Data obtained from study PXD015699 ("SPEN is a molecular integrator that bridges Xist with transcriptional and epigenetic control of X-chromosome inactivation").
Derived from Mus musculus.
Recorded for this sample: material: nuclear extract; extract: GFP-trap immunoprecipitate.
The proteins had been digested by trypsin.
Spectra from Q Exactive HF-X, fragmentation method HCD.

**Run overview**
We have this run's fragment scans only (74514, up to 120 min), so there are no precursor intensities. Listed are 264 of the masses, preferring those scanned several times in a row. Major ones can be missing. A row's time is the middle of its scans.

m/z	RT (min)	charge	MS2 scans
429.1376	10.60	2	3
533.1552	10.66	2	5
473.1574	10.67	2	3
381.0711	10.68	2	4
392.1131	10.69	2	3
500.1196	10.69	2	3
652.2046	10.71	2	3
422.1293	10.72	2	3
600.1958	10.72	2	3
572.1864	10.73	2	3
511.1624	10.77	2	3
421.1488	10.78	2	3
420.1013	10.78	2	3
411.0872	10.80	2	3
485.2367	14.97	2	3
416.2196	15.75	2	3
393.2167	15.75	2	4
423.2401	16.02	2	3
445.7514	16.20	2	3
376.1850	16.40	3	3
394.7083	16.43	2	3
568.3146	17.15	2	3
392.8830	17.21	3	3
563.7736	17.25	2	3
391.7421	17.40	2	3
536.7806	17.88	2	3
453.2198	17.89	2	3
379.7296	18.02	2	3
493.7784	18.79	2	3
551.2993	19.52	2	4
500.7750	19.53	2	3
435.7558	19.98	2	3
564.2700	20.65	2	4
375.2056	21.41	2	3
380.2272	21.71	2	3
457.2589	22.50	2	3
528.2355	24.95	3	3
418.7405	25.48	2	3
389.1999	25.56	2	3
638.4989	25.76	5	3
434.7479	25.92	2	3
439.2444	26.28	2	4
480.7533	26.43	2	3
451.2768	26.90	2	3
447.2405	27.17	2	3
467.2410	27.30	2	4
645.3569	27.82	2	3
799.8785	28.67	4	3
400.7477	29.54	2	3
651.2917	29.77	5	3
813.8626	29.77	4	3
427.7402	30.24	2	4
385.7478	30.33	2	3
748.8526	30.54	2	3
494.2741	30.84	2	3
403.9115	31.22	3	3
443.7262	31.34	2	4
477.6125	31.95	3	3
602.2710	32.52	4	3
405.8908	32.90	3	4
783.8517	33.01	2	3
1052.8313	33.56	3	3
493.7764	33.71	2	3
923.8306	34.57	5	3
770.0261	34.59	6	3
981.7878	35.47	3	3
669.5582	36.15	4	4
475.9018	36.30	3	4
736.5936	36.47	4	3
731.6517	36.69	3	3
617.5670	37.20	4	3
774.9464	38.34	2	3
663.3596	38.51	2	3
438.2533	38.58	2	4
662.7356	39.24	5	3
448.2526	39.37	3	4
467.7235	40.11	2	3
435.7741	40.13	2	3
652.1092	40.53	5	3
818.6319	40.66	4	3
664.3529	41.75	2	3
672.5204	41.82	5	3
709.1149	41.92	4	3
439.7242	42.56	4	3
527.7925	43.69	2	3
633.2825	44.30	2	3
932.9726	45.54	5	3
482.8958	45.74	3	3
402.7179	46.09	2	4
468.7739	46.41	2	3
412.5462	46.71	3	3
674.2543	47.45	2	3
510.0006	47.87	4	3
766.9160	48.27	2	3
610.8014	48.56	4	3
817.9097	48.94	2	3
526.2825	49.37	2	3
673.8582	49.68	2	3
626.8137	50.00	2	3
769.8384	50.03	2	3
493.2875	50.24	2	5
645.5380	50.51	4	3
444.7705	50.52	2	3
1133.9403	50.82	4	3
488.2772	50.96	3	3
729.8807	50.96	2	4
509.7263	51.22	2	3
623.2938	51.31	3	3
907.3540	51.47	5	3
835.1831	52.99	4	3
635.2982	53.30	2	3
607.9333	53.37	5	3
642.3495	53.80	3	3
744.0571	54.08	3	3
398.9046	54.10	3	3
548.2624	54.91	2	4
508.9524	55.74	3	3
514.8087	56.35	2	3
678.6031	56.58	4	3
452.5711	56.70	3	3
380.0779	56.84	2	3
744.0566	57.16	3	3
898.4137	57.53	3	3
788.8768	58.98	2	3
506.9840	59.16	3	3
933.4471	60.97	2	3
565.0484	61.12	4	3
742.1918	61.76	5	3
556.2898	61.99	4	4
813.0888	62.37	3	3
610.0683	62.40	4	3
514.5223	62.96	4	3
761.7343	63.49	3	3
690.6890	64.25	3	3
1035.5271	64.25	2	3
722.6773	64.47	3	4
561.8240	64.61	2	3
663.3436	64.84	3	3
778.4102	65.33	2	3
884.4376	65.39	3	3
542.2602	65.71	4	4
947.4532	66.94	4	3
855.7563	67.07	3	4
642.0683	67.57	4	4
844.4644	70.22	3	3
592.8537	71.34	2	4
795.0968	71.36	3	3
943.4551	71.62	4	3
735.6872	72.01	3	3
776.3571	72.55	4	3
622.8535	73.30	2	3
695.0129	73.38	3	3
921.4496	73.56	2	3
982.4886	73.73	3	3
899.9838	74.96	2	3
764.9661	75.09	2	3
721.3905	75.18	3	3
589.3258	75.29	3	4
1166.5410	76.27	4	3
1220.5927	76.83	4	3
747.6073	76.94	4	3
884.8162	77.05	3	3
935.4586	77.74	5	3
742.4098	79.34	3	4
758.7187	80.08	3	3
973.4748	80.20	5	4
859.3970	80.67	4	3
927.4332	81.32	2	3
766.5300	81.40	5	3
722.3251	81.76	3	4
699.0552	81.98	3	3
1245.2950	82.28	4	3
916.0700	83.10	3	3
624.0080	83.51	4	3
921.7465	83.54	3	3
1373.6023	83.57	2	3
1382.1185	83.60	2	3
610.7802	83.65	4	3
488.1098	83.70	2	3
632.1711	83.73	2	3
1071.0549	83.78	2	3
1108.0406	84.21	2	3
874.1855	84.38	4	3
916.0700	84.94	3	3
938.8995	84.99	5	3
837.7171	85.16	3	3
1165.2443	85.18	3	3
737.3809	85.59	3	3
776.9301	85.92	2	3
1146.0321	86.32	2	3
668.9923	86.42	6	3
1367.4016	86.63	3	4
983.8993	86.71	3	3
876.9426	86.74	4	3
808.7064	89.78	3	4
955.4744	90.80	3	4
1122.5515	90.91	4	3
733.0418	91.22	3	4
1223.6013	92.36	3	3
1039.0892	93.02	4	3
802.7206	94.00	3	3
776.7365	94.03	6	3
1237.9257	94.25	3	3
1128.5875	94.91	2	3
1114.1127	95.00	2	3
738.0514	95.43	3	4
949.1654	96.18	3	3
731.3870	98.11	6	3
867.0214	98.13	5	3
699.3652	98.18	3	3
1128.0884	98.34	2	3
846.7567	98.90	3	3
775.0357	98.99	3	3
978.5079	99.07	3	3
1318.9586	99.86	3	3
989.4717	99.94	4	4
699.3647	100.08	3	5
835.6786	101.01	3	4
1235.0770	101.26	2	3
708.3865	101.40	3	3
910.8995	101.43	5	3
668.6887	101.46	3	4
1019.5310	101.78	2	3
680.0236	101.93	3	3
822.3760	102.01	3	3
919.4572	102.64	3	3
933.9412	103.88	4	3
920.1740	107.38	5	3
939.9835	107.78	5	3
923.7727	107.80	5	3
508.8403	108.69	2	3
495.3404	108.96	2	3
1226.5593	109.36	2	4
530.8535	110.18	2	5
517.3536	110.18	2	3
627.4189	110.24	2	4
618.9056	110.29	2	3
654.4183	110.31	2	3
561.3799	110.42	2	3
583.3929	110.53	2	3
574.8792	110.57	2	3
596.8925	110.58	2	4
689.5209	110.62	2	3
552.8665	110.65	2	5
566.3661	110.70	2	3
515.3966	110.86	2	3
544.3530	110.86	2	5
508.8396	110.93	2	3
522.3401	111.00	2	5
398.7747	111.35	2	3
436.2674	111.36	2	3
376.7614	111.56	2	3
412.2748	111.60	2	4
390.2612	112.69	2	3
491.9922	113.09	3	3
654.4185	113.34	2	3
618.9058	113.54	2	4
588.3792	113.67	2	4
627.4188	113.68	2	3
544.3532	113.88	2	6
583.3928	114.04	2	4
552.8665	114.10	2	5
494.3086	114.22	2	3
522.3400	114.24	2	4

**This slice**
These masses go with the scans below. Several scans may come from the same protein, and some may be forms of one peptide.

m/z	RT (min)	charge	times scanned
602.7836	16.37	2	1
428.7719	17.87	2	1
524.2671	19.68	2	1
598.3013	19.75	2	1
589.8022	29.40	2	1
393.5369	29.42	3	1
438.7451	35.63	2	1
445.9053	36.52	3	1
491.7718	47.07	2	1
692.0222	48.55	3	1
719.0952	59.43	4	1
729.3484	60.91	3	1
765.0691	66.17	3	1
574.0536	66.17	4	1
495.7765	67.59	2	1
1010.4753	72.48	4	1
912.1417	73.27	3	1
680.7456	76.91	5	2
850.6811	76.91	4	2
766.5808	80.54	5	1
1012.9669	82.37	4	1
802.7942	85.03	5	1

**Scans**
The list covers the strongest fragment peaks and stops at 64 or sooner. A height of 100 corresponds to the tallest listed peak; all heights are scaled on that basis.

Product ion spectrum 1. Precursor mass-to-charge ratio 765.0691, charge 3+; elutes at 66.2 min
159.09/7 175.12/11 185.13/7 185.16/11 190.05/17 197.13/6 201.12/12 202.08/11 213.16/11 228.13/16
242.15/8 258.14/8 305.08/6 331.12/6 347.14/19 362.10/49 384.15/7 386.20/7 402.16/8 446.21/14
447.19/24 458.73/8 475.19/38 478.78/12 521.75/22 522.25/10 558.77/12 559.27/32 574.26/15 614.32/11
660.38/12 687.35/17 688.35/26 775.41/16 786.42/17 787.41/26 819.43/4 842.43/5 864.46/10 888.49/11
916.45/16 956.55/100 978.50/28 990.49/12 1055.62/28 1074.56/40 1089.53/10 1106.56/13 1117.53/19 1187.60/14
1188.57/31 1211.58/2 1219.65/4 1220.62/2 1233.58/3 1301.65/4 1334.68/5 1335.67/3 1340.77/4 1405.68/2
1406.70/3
Candidate: GRVFEVSLADLQNDEVAFRK
ID confidence: 0.90
Protein: Small ribosomal subunit protein eS1 (Rps3a, P97351)
Explained peaks: 864.46 is y7; 978.50 is y8; 1106.56 is y9; 1219.65 is y10; 1334.68 is y11; 775.41 is b7; 888.49 is b8; 1074.56 is b10; 1089.53 is y9-17

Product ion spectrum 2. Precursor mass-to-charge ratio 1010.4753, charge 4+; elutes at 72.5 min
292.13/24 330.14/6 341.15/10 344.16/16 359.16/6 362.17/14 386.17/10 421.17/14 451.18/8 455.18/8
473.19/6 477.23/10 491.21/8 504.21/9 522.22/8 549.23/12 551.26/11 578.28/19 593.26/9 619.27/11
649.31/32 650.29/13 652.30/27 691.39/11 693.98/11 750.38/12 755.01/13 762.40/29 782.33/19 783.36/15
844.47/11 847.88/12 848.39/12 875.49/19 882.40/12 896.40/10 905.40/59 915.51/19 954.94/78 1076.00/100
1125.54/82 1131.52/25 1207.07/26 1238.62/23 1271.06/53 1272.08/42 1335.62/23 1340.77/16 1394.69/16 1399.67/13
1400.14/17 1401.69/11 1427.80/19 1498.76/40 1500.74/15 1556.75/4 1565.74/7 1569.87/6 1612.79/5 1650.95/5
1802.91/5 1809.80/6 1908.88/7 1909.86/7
Candidate: SNNTSKPSHSVDAHTAEVNCLSFNPYSEFILATGSADK
ID confidence: 0.90
Protein: Histone-binding protein RBBP4 (Rbbp4, Q60972)
Explained peaks: 477.23 is y5; 578.28 is y6; 649.31 is y7; 762.40 is y8; 875.49 is y9; 1238.62 is y12; 1401.69 is y13; 1498.76 is y14; 1612.79 is y15; 504.21 is b5; 882.40 is b17^2+; 693.98 is b20^3+; 1271.06 is b24^2+; 619.27 is b12-17^2+; 1131.52 is b22-18^2+

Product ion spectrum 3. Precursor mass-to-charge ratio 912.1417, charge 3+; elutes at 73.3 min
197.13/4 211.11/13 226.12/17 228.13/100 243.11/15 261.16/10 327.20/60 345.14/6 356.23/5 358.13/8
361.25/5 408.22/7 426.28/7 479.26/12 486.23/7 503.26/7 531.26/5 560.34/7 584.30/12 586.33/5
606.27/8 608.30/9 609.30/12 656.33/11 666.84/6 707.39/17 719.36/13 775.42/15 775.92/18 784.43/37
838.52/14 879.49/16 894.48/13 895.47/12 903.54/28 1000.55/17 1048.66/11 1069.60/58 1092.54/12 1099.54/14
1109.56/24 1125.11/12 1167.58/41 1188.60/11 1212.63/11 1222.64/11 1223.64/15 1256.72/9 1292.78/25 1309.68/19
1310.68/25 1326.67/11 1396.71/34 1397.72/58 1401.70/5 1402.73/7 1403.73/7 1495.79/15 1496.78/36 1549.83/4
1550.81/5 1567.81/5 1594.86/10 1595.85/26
Candidate: NQDKGISNLELNKLPS(+79.97)PVFAQTLK
ID confidence: 0.98
Protein: M-phase phosphoprotein 8 (Mphosph8, Q3TYA6)
Explained peaks: 361.25 is y3; 560.34 is y5; 903.54 is y8; 1167.58 is y10; 584.30 is y10^2+; 1125.11 is y20^2+; 1310.68 is y23^2+; 243.11 is b2; 358.13 is b3; 486.23 is b4; 656.33 is b6; 1099.54 is b10; 1212.63 is b11; 1326.67 is b12; 1567.81 is b14; 784.43 is b14^2+; 1069.60 is y10-98; 719.36 is b13-17^2+; 1549.83 is b14-18; 1550.81 is b14-17; 775.42 is b14-18^2+; 775.92 is b14-17^2+; 879.49 is precursor-98^3+; 356.23 is int. LNK

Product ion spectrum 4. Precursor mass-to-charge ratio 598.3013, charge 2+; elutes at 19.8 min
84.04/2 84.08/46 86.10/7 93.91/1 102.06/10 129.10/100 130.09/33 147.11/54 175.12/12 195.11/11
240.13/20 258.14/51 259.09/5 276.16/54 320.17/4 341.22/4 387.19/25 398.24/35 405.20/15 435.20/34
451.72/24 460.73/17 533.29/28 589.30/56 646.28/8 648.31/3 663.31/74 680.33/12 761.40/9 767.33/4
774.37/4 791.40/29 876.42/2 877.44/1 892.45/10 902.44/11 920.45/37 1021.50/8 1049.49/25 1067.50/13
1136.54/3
Candidate: RYDLDKEEK
ID confidence: 0.99
Protein: M-phase phosphoprotein 8 (Mphosph8, Q3TYA6)
Explained peaks: 147.11 is y1; 276.16 is y2; 405.20 is y3; 533.29 is y4; 761.40 is y6; 876.42 is y7; 320.17 is b2; 435.20 is b3; 663.31 is b5; 791.40 is b6; 920.45 is b7; 460.73 is b7^2+; 1049.49 is b8; 129.10 is y1-18; 130.09 is y1-17; 258.14 is y2-18; 387.19 is y3-18; 646.28 is b5-17; 774.37 is b6-17; 902.44 is b7-18; 451.72 is b7-18^2+; 892.45 is a7; 1021.50 is a8; 589.30 is precursor-18^2+; 259.09 is int. EE; 84.04 is imm E-18; 84.08 is imm K-17; 86.10 is imm L/I; 102.06 is imm E

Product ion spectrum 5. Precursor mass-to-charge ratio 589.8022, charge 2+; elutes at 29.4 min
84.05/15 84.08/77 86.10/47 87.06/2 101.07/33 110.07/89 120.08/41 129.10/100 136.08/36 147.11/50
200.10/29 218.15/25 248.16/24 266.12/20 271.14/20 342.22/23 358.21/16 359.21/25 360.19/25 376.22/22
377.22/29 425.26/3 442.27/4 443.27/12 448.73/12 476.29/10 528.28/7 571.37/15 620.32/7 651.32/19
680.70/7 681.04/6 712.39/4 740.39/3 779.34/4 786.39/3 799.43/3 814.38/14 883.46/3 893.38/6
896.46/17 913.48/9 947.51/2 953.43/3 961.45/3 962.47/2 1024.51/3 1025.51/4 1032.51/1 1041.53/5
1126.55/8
Candidate: HQNSALYFAK
ID confidence: 0.99
Protein: M-phase phosphoprotein 8 (Mphosph8, Q3TYA6)
Explained peaks: 147.11 is y1; 218.15 is y2; 528.28 is y4; 799.43 is y7; 913.48 is y8; 1041.53 is y9; 266.12 is b2; 651.32 is b6; 814.38 is b7; 961.45 is b8; 129.10 is y1-18; 896.46 is y8-17; 448.73 is y8-17^2+; 1024.51 is y9-17; 786.39 is a7; 84.05 is imm Q-17; 84.08 is imm K-17; 86.10 is imm L/I; 87.06 is imm N; 101.07 is imm Q; 110.07 is imm H; 120.08 is imm F; 136.08 is imm Y

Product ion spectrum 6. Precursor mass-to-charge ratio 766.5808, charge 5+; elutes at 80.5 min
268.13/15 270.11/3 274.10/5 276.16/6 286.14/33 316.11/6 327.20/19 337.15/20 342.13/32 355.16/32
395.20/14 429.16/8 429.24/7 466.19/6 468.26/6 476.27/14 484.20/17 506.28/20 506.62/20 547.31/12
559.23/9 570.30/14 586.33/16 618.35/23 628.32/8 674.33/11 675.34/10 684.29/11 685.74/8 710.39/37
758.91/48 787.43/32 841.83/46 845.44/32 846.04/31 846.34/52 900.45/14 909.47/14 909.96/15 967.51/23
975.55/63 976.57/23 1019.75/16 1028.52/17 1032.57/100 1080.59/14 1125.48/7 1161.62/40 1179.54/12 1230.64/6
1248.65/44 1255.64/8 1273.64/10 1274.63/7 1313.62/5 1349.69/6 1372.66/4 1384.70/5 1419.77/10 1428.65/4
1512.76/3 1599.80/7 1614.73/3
Candidate: LNVWDLSKIGEEQSPEDAEDGPPELLFIHGGHTAK
ID confidence: 0.90
Protein: Histone-binding protein RBBP4 (Rbbp4, Q60972)
Explained peaks: 570.30 is y6; 967.51 is y9; 1080.59 is y10; 1419.77 is y13; 710.39 is y13^2+; 758.91 is y14^2+; 506.28 is y14^3+; 787.43 is y15^2+; 909.47 is y17^2+; 327.20 is b3; 1384.70 is b12; 1512.76 is b13; 1599.80 is b14; 900.45 is y17-18^2+; 1428.65 is y27-17^2+; 270.11 is int. DGP; 316.11 is int. GEE; 342.13 is int. PED; 429.16 is int. SPED; 506.62 is y14^3+ isotope

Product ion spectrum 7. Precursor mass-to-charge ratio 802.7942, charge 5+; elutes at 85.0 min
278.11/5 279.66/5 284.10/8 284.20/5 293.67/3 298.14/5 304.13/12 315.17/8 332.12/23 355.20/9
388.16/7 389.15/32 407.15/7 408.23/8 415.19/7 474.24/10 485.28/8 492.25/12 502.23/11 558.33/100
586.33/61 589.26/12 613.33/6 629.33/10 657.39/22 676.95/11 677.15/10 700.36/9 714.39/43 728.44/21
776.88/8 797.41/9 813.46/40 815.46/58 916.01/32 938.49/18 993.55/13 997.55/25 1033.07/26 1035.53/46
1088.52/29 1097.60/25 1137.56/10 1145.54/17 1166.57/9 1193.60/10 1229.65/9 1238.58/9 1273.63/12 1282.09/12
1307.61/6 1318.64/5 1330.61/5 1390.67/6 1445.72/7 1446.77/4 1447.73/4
Candidate: EGYGLSWNPNLSGHLLSASDDHTICLWDISAVPKEGK
ID confidence: 0.60
Protein: Histone-binding protein RBBP4 (Rbbp4, Q60972), if the peptide is right
Explained peaks: 558.33 is y5; 279.66 is y5^2+; 657.39 is y6; 728.44 is y7; 815.46 is y8; 408.23 is y8^2+; 1229.65 is y11; 1445.72 is y13; 407.15 is b4; 315.17 is y3-18; 332.12 is b3-18; 389.15 is b4-18; 502.23 is b5-18; 589.26 is b6-18; 278.11 is int. GYG; 355.20 is int. PKE; 388.16 is int. SWN; 415.19 is int. LWD

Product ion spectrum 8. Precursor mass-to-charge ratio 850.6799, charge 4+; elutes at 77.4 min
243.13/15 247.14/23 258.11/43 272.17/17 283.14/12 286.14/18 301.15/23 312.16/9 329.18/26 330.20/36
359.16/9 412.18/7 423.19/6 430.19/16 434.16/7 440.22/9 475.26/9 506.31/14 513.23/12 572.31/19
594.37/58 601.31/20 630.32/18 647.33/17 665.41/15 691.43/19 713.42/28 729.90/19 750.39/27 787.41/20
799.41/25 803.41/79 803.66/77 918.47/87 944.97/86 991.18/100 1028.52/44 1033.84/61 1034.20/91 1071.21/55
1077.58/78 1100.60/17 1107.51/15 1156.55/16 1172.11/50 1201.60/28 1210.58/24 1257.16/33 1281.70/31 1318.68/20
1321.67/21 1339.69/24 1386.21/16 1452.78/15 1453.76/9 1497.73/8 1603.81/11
Candidate: TAQETVQEGIFEKHLDDLISIEEDAGTRVR
ID confidence: 0.90
Protein: M-phase phosphoprotein 8 (Mphosph8, Q3TYA6)
Explained peaks: 330.20 is y6^2+; 729.90 is y13^2+; 787.41 is y14^2+; 601.31 is y16^3+; 1172.11 is y20^2+; 1257.16 is y22^2+; 1321.67 is y23^2+; 1033.84 is y27^3+; 301.15 is b3; 430.19 is b4; 630.32 is b6; 283.14 is b3-18; 412.18 is b4-18; 513.23 is b5-18; 329.18 is int. TVQ; 359.16 is int. QET
Apparently also in the isolation window: VFLDFFTYAPPKPR (2+, m/z 849.46): 247.14 is b2; 272.17 is y2; 475.26 is b4; 594.37 is y5; 665.41 is y6; 1201.60 is b10

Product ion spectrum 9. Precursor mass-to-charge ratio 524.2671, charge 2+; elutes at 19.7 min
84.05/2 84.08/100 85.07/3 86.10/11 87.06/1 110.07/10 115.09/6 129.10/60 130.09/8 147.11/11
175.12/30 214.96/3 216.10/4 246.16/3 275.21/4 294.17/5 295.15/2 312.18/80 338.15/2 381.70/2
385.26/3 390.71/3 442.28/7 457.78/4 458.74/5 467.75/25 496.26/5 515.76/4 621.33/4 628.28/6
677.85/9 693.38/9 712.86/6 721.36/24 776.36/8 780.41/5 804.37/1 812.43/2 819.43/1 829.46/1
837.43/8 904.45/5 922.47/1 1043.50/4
Candidate: no peptide assigned

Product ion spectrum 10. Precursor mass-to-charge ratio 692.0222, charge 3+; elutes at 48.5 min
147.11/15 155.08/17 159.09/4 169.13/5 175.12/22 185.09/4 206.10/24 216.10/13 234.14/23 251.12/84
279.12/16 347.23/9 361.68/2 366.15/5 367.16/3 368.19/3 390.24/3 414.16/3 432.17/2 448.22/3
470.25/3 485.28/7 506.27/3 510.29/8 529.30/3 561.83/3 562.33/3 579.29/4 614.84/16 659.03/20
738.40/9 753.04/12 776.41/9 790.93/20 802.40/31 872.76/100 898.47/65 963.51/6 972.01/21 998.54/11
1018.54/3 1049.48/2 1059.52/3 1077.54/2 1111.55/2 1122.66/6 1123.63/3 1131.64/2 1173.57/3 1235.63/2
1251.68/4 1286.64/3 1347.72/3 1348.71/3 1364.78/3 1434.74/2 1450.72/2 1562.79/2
Candidate: MFSQSELEKQKDIYLSK
ID confidence: 0.99
Protein: S100P-binding protein (S100pbp, Q9D5K4)
Explained peaks: 147.11 is y1; 234.14 is y2; 347.23 is y3; 510.29 is y4; 738.40 is y6; 1122.66 is y9; 561.83 is y9^2+; 1251.68 is y10; 1364.78 is y11; 790.93 is y13^2+; 898.47 is y15^2+; 972.01 is y16^2+; 279.12 is b2; 366.15 is b3; 963.51 is y16-17^2+; 251.12 is a2; 216.10 is int. SQ; 390.24 is int. IYL; 432.17 is int. SQSE; 562.33 is y9^2+ isotope

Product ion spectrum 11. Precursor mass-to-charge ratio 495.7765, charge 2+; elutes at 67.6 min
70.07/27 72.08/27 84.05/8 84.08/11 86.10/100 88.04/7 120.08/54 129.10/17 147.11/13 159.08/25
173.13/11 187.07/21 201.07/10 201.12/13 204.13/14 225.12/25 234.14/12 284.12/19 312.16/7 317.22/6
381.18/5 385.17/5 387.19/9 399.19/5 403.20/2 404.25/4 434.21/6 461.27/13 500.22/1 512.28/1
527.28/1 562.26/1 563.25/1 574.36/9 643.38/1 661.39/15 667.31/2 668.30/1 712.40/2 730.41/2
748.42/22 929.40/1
Candidate: (+42.01)-SISSLGSIGK
ID confidence: 0.99
Protein: Zinc finger protein 185 (Zfp185, G5E8W8)
Explained peaks: 147.11 is y1; 204.13 is y2; 317.22 is y3; 404.25 is y4; 461.27 is y5; 574.36 is y6; 661.39 is y7; 748.42 is y8; 129.10 is y1-18; 643.38 is y7-18; 730.41 is y8-18; 225.12 is b2-18; 312.16 is b3-18; 399.19 is b4-18; 512.28 is b5-18; 173.13 is int. IS-28; 201.12 is int. IS; 84.08 is imm K-17; 86.10 is imm L/I

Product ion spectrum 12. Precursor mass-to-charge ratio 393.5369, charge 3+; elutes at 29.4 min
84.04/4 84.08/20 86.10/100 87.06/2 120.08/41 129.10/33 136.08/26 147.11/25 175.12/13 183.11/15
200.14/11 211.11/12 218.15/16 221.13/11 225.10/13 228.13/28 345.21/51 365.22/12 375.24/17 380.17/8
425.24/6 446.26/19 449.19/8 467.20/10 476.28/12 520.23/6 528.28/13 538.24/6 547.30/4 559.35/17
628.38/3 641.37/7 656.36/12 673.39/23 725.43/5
The same neutral mass as scan 5, in a different charge state and at about the same time. Shared peaks include scan 5's y1, y2 and y4.
Candidate: HQNSALYFAK
ID confidence: 0.99
Protein: M-phase phosphoprotein 8 (Mphosph8, Q3TYA6)
Explained peaks: 147.11 is y1; 218.15 is y2; 365.22 is y3; 183.11 is y3^2+; 528.28 is y4; 641.37 is y5; 380.17 is b3; 467.20 is b4; 538.24 is b5; 129.10 is y1-18; 200.14 is y2-18; 449.19 is b4-18; 225.10 is b4-18^2+; 520.23 is b5-18; 84.04 is imm Q-17; 84.08 is imm K-17; 86.10 is imm L/I; 87.06 is imm N; 120.08 is imm F; 136.08 is imm Y
Apparently also in the isolation window: LNITPTK (2+, m/z 393.74): 228.13 is b2; 345.21 is y3; 446.26 is y4; 559.35 is y5; 673.39 is y6

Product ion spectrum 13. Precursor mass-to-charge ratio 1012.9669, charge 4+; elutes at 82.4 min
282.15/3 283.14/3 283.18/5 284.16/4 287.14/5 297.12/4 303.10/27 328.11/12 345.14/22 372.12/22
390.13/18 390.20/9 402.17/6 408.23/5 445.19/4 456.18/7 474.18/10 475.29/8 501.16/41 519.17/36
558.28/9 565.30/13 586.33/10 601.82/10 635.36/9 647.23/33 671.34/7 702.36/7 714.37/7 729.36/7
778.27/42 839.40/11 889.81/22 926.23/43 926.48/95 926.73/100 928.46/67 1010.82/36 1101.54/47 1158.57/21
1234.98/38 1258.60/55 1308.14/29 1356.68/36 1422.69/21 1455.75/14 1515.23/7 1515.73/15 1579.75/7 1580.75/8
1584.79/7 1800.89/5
Candidate: (+42.01)-MESEQMLEGQTQVAENPHSEYGLTDSVERIVENEK
ID confidence: 0.90
Protein: Protein dpy-30 homolog (Dpy30, Q99LT0)
Explained peaks: 390.20 is y3; 601.82 is y10^2+; 1101.54 is y19^2+; 1158.57 is y20^2+; 1258.60 is y22^2+; 839.40 is y22^3+; 1308.14 is y23^2+; 1422.69 is y25^2+; 1515.23 is y27^2+; 1579.75 is y28^2+; 303.10 is b2; 390.13 is b3; 519.17 is b4; 647.23 is b5; 778.27 is b6; 714.37 is y6-17; 372.12 is b3-18; 501.16 is b4-18; 287.14 is int. GQT; 345.14 is int. SEQ; 1515.73 is y27^2+ isotope

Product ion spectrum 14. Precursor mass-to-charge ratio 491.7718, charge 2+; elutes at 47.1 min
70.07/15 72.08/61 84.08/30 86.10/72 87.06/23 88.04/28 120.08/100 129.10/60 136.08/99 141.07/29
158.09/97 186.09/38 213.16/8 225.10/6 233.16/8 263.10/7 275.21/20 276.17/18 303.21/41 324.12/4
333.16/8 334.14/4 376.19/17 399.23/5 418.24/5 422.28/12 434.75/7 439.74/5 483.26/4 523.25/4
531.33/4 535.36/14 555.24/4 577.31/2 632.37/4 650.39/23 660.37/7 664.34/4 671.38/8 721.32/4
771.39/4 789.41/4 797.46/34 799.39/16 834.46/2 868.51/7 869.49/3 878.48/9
Candidate: NAFDLFKK
ID confidence: 0.99
Protein: M-phase phosphoprotein 8 (Mphosph8, Q3TYA6)
Explained peaks: 275.21 is y2; 422.28 is y3; 535.36 is y4; 650.39 is y5; 797.46 is y6; 399.23 is y6^2+; 434.75 is y7^2+; 186.09 is b2; 333.16 is b3; 129.10 is y1-18; 632.37 is y5-18; 87.06 is a1; 158.09 is a2; 483.26 is precursor-17^2+; 263.10 is int. FD; 276.17 is int. FK; 334.14 is int. AFD; 376.19 is int. FDL; 523.25 is int. FDLF; 84.08 is imm K-17; 86.10 is imm L/I; 88.04 is imm D; 120.08 is imm F

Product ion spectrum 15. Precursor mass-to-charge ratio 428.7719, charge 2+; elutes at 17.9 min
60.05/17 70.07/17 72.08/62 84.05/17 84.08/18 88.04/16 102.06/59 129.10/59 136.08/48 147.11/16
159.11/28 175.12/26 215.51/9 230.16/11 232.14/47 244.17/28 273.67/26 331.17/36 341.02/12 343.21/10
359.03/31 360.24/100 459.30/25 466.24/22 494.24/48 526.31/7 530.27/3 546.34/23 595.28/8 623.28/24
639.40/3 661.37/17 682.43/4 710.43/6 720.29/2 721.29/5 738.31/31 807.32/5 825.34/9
Candidate: KPAVTKGR
ID confidence: 0.50
Could also be: RPKSGIAK (prob. 0.10)
More than one peptide fits the precursor and some of the fragments.
Protein: Translocating chain-associated membrane protein 1 (Tram1, Q91V04), if the peptide is right
Explained peaks, assuming the first: 175.12 is y1; 232.14 is y2; 360.24 is y3; 682.43 is b7; 343.21 is y3-17; 710.43 is y7-18; 70.07 is imm P; 72.08 is imm V; 84.08 is imm K-17

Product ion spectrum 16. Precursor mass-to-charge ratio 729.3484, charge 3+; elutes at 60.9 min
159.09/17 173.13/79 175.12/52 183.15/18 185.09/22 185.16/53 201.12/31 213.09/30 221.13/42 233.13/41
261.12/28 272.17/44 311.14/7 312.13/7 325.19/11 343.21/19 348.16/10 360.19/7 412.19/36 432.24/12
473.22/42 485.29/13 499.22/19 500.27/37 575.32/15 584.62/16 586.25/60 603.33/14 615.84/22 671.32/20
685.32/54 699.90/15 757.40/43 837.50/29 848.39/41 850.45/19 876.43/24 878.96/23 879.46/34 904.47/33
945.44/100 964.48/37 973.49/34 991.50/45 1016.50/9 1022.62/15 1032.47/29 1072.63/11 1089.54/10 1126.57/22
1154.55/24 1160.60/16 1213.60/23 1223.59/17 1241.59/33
Candidate: FQRLPDFSYSPYVSSHQQ
ID confidence: 0.99
Protein: S100P-binding protein (S100pbp, Q9D5K4)
Explained peaks: 412.19 is y3; 499.22 is y4; 586.25 is y5; 685.32 is y6; 848.39 is y7; 945.44 is y8; 473.22 is y8^2+; 1032.47 is y9; 432.24 is b3; 757.40 is b6; 904.47 is b7; 991.50 is b8; 1154.55 is b9; 1241.59 is b10; 973.49 is b8-18; 1223.59 is b10-18; 1126.57 is a9; 1213.60 is a10; 312.13 is int. SSH; 348.16 is int. YSP; 671.32 is int. PYVSSH

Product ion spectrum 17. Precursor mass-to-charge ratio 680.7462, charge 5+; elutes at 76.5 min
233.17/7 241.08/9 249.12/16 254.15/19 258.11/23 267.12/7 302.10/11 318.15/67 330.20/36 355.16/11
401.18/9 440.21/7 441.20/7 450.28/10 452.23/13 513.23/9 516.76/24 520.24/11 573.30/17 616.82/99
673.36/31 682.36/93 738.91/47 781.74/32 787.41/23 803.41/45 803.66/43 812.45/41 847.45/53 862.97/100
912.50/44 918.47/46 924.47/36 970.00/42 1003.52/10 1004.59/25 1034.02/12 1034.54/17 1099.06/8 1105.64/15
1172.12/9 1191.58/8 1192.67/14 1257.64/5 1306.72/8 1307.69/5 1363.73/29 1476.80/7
Same neutral mass as scan 8, in a different charge state. Shared peaks include that scan's y6^2+, y14^2+ and y20^2+.
Candidate: TAQETVQEGIFEKHLDDLISIEEDAGTRVR
ID confidence: 0.90
Protein: M-phase phosphoprotein 8 (Mphosph8, Q3TYA6)
Explained peaks: 330.20 is y6^2+; 452.23 is y8^2+; 516.76 is y9^2+; 573.30 is y10^2+; 616.82 is y11^2+; 673.36 is y12^2+; 787.41 is y14^2+; 970.00 is y17^2+; 1172.12 is y20^2+; 781.74 is y20^3+; 513.23 is b5-18
Apparently also in the isolation window: M(+15.99)AVTFIGNSTAIQELFKR (3+, m/z 681.36): 318.15 is b3; 450.28 is y3; 1004.59 is y8; 1105.64 is y9; 1192.67 is y10; 1306.72 is y11; 1363.73 is y12

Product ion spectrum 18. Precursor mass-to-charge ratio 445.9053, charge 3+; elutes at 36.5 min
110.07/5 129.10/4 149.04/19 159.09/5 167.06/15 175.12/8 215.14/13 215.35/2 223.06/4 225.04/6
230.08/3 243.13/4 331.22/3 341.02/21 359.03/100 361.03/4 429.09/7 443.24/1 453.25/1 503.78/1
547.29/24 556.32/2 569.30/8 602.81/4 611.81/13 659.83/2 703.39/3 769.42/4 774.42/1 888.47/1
Candidate: LESTNAFLERR
ID confidence: 0.99
Protein: M-phase phosphoprotein 8 (Mphosph8, Q3TYA6)
Explained peaks: 175.12 is y1; 331.22 is y2; 453.25 is y7^2+; 503.78 is y8^2+; 547.29 is y9^2+; 611.81 is y10^2+; 243.13 is b2; 443.24 is y3-17; 556.32 is y4-17; 703.39 is y5-17; 774.42 is y6-17; 888.47 is y7-17; 602.81 is y10-18^2+; 215.14 is a2

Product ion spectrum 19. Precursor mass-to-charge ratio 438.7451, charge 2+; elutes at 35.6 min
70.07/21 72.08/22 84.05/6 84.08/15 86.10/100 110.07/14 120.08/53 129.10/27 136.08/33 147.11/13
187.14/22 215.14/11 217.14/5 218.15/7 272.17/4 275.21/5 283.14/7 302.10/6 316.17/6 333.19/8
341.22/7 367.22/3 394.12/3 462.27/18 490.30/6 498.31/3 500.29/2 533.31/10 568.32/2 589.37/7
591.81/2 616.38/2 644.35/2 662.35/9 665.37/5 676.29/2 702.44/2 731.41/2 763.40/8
Candidate: LTEAPFAK
ID confidence: 0.99
Protein: M-phase phosphoprotein 8 (Mphosph8, Q3TYA6)
Explained peaks: 147.11 is y1; 218.15 is y2; 462.27 is y4; 533.31 is y5; 662.35 is y6; 763.40 is y7; 215.14 is b2; 129.10 is y1-18; 644.35 is y6-18; 187.14 is a2; 316.17 is int. APF; 70.07 is imm P; 84.05 is imm E-18; 84.08 is imm K-17; 86.10 is imm L/I; 120.08 is imm F

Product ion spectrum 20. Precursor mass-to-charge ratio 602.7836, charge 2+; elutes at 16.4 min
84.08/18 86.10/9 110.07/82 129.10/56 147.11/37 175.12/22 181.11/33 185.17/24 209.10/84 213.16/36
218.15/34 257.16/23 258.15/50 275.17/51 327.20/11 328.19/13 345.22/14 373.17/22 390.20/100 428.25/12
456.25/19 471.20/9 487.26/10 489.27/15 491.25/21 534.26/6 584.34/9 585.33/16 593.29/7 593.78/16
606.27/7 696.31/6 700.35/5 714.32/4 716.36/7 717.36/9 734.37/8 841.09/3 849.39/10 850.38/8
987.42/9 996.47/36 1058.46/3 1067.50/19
Candidate: HAFDKDSGEAK
ID confidence: 0.99
Protein: S100P-binding protein (S100pbp, Q9D5K4)
Explained peaks: 147.11 is y1; 218.15 is y2; 491.25 is y5; 606.27 is y6; 734.37 is y7; 849.39 is y8; 996.47 is y9; 1067.50 is y10; 534.26 is y10^2+; 209.10 is b2; 471.20 is b4; 714.32 is b6; 987.42 is b9; 1058.46 is b10; 129.10 is y1-18; 716.36 is y7-18; 696.31 is b6-18; 181.11 is a2; 593.78 is precursor-18^2+; 84.08 is imm K-17; 110.07 is imm H

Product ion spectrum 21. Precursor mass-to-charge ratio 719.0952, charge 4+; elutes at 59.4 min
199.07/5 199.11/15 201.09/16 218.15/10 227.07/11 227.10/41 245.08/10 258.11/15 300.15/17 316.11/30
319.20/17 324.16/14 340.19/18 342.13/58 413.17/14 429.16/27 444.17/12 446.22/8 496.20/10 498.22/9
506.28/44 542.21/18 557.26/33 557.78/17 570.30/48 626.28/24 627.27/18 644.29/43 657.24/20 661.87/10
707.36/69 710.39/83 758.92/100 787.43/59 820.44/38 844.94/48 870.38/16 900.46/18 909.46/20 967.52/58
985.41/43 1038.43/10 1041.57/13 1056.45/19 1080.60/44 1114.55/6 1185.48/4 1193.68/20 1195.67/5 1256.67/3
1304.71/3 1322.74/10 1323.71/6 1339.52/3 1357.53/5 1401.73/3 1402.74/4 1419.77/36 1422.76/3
Against scan 6, this peptide measures about 955.52 Da lighter. Shared peaks include scan 6's y9, y10, y13, y13^2+, y14^2+, y14^3+, y15^2+ and y17^2+. Moved by the same mass: that scan's b13 to 557.26 (b5 here), b14 to 644.29 (b6 here).
Candidate: IGEEQSPEDAEDGPPELLFIHGGHTAK
ID confidence: 0.99
Protein: Histone-binding protein RBBP4 (Rbbp4, Q60972)
Explained peaks: 218.15 is y2; 319.20 is y3; 570.30 is y6; 707.36 is y7; 820.44 is y8; 967.52 is y9; 1080.60 is y10; 1193.68 is y11; 1419.77 is y13; 710.39 is y13^2+; 758.92 is y14^2+; 506.28 is y14^3+; 787.43 is y15^2+; 844.94 is y16^2+; 909.46 is y17^2+; 300.15 is b3; 557.26 is b5; 644.29 is b6; 870.38 is b8; 985.41 is b9; 1056.45 is b10; 1185.48 is b11; 1304.71 is y12-18; 1402.74 is y13-17; 900.46 is y17-18^2+; 626.28 is b6-18; 1038.43 is b10-18; 1339.52 is b13-18; 199.11 is int. PE-28; 201.09 is int. AE; 227.07 is int. ED-18; 227.10 is int. PE; 245.08 is int. ED; 258.11 is int. EQ; 316.11 is int. GEE; 324.16 is int. PPE; 340.19 is int. PEL; 342.13 is int. PED; 413.17 is int. PEDA; 429.16 is int. SPED; 444.17 is int. GEEQ; 542.21 is int. PEDAE; 657.24 is int. PEDAED

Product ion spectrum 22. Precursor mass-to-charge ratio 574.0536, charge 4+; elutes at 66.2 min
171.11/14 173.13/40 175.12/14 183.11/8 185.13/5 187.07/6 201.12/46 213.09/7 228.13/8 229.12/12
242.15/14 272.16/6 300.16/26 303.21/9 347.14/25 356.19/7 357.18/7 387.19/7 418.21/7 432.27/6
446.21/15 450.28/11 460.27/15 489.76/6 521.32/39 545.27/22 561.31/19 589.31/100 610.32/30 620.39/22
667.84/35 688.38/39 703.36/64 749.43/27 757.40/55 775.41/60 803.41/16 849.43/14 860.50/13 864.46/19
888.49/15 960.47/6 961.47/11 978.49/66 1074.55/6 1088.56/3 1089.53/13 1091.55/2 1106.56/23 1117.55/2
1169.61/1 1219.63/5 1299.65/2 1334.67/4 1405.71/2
The same neutral mass as scan 1, in a different charge state and at about the same time. Recurring here: that scan's b7, b8, b10, y7, y8, y9, y10 and y11.
Candidate: GRVFEVSLADLQNDEVAFRK
ID confidence: 0.99
Protein: Small ribosomal subunit protein eS1 (Rps3a, P97351)
Explained peaks: 303.21 is y2; 450.28 is y3; 521.32 is y4; 620.39 is y5; 749.43 is y6; 864.46 is y7; 978.49 is y8; 489.76 is y8^2+; 1106.56 is y9; 1219.63 is y10; 610.32 is y10^2+; 1334.67 is y11; 667.84 is y11^2+; 1405.71 is y12; 703.36 is y12^2+; 803.41 is y14^2+; 460.27 is b4; 589.31 is b5; 688.38 is b6; 775.41 is b7; 888.49 is b8; 1074.55 is b10; 432.27 is y3-18; 961.47 is y8-17; 1089.53 is y9-17; 545.27 is y9-17^2+; 757.40 is b7-18; 561.31 is a5; 860.50 is a8; 171.11 is int. VA; 173.13 is int. SL-28; 183.11 is int. SL-18; 185.13 is int. LA; 187.07 is int. AD; 201.12 is int. SL; 229.12 is int. EV; 242.15 is int. LQ; 272.16 is int. SLA; 300.16 is int. LAD; 356.19 is int. LQN; 357.18 is int. DLQ; 387.19 is int. SLAD

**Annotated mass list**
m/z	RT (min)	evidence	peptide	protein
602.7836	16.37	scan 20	HAFDKDSGEAK	S100pbp
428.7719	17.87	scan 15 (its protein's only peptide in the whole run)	KPAVTKGR (only a guess)	Tram1, if the peptide is right (rests on one peptide)
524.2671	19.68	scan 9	no label	-
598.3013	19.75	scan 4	RYDLDKEEK	Mphosph8
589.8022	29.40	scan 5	HQNSALYFAK	Mphosph8
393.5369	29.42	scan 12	HQNSALYFAK	Mphosph8
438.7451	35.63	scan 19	LTEAPFAK	Mphosph8
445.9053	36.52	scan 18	LESTNAFLERR	Mphosph8
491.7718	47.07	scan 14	NAFDLFKK	Mphosph8
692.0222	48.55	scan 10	MFSQSELEKQKDIYLSK	S100pbp
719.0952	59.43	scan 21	IGEEQSPEDAEDGPPELLFIHGGHTAK	Rbbp4
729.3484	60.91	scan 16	FQRLPDFSYSPYVSSHQQ	S100pbp
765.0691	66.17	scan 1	GRVFEVSLADLQNDEVAFRK	Rps3a
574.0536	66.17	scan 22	GRVFEVSLADLQNDEVAFRK	Rps3a
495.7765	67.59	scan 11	(+42.01)-SISSLGSIGK	Zfp185
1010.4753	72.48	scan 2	SNNTSKPSHSVDAHTAEVNCLSFNPYSEFILATGSADK	Rbbp4
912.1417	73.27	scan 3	NQDKGISNLELNKLPS(+79.97)PVFAQTLK	Mphosph8
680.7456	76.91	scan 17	TAQETVQEGIFEKHLDDLISIEEDAGTRVR	Mphosph8
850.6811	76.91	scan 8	TAQETVQEGIFEKHLDDLISIEEDAGTRVR	Mphosph8
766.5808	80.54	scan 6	LNVWDLSKIGEEQSPEDAEDGPPELLFIHGGHTAK	Rbbp4
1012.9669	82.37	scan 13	(+42.01)-MESEQMLEGQTQVAENPHSEYGLTDSVERIVENEK	Dpy30
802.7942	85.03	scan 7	EGYGLSWNPNLSGHLLSASDDHTICLWDISAVPKEGK (uncertain)	Rbbp4, if the peptide is right

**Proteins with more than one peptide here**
- Scans 2, 6 and 21: 3 peptides of Histone-binding protein RBBP4 (Rbbp4, Q60972). These scans cover residues 259-296 and 342-376 of its 425 residues. Scan 7 may belong here too.
- Scans 3, 4, 5, 8, 12, 14, 17, 18 and 19: 7 peptides of M-phase phosphoprotein 8 (Mphosph8, Q3TYA6). These scans cover residues 299-328, 346-356, 364-387, 421-429, 445-452, 697-706 and 838-845 of its 858 residues.
- Scans 10, 16 and 20: 3 peptides of S100P-binding protein (S100pbp, Q9D5K4). These scans cover residues 264-274, 292-308 and 379-396 of its 396 residues.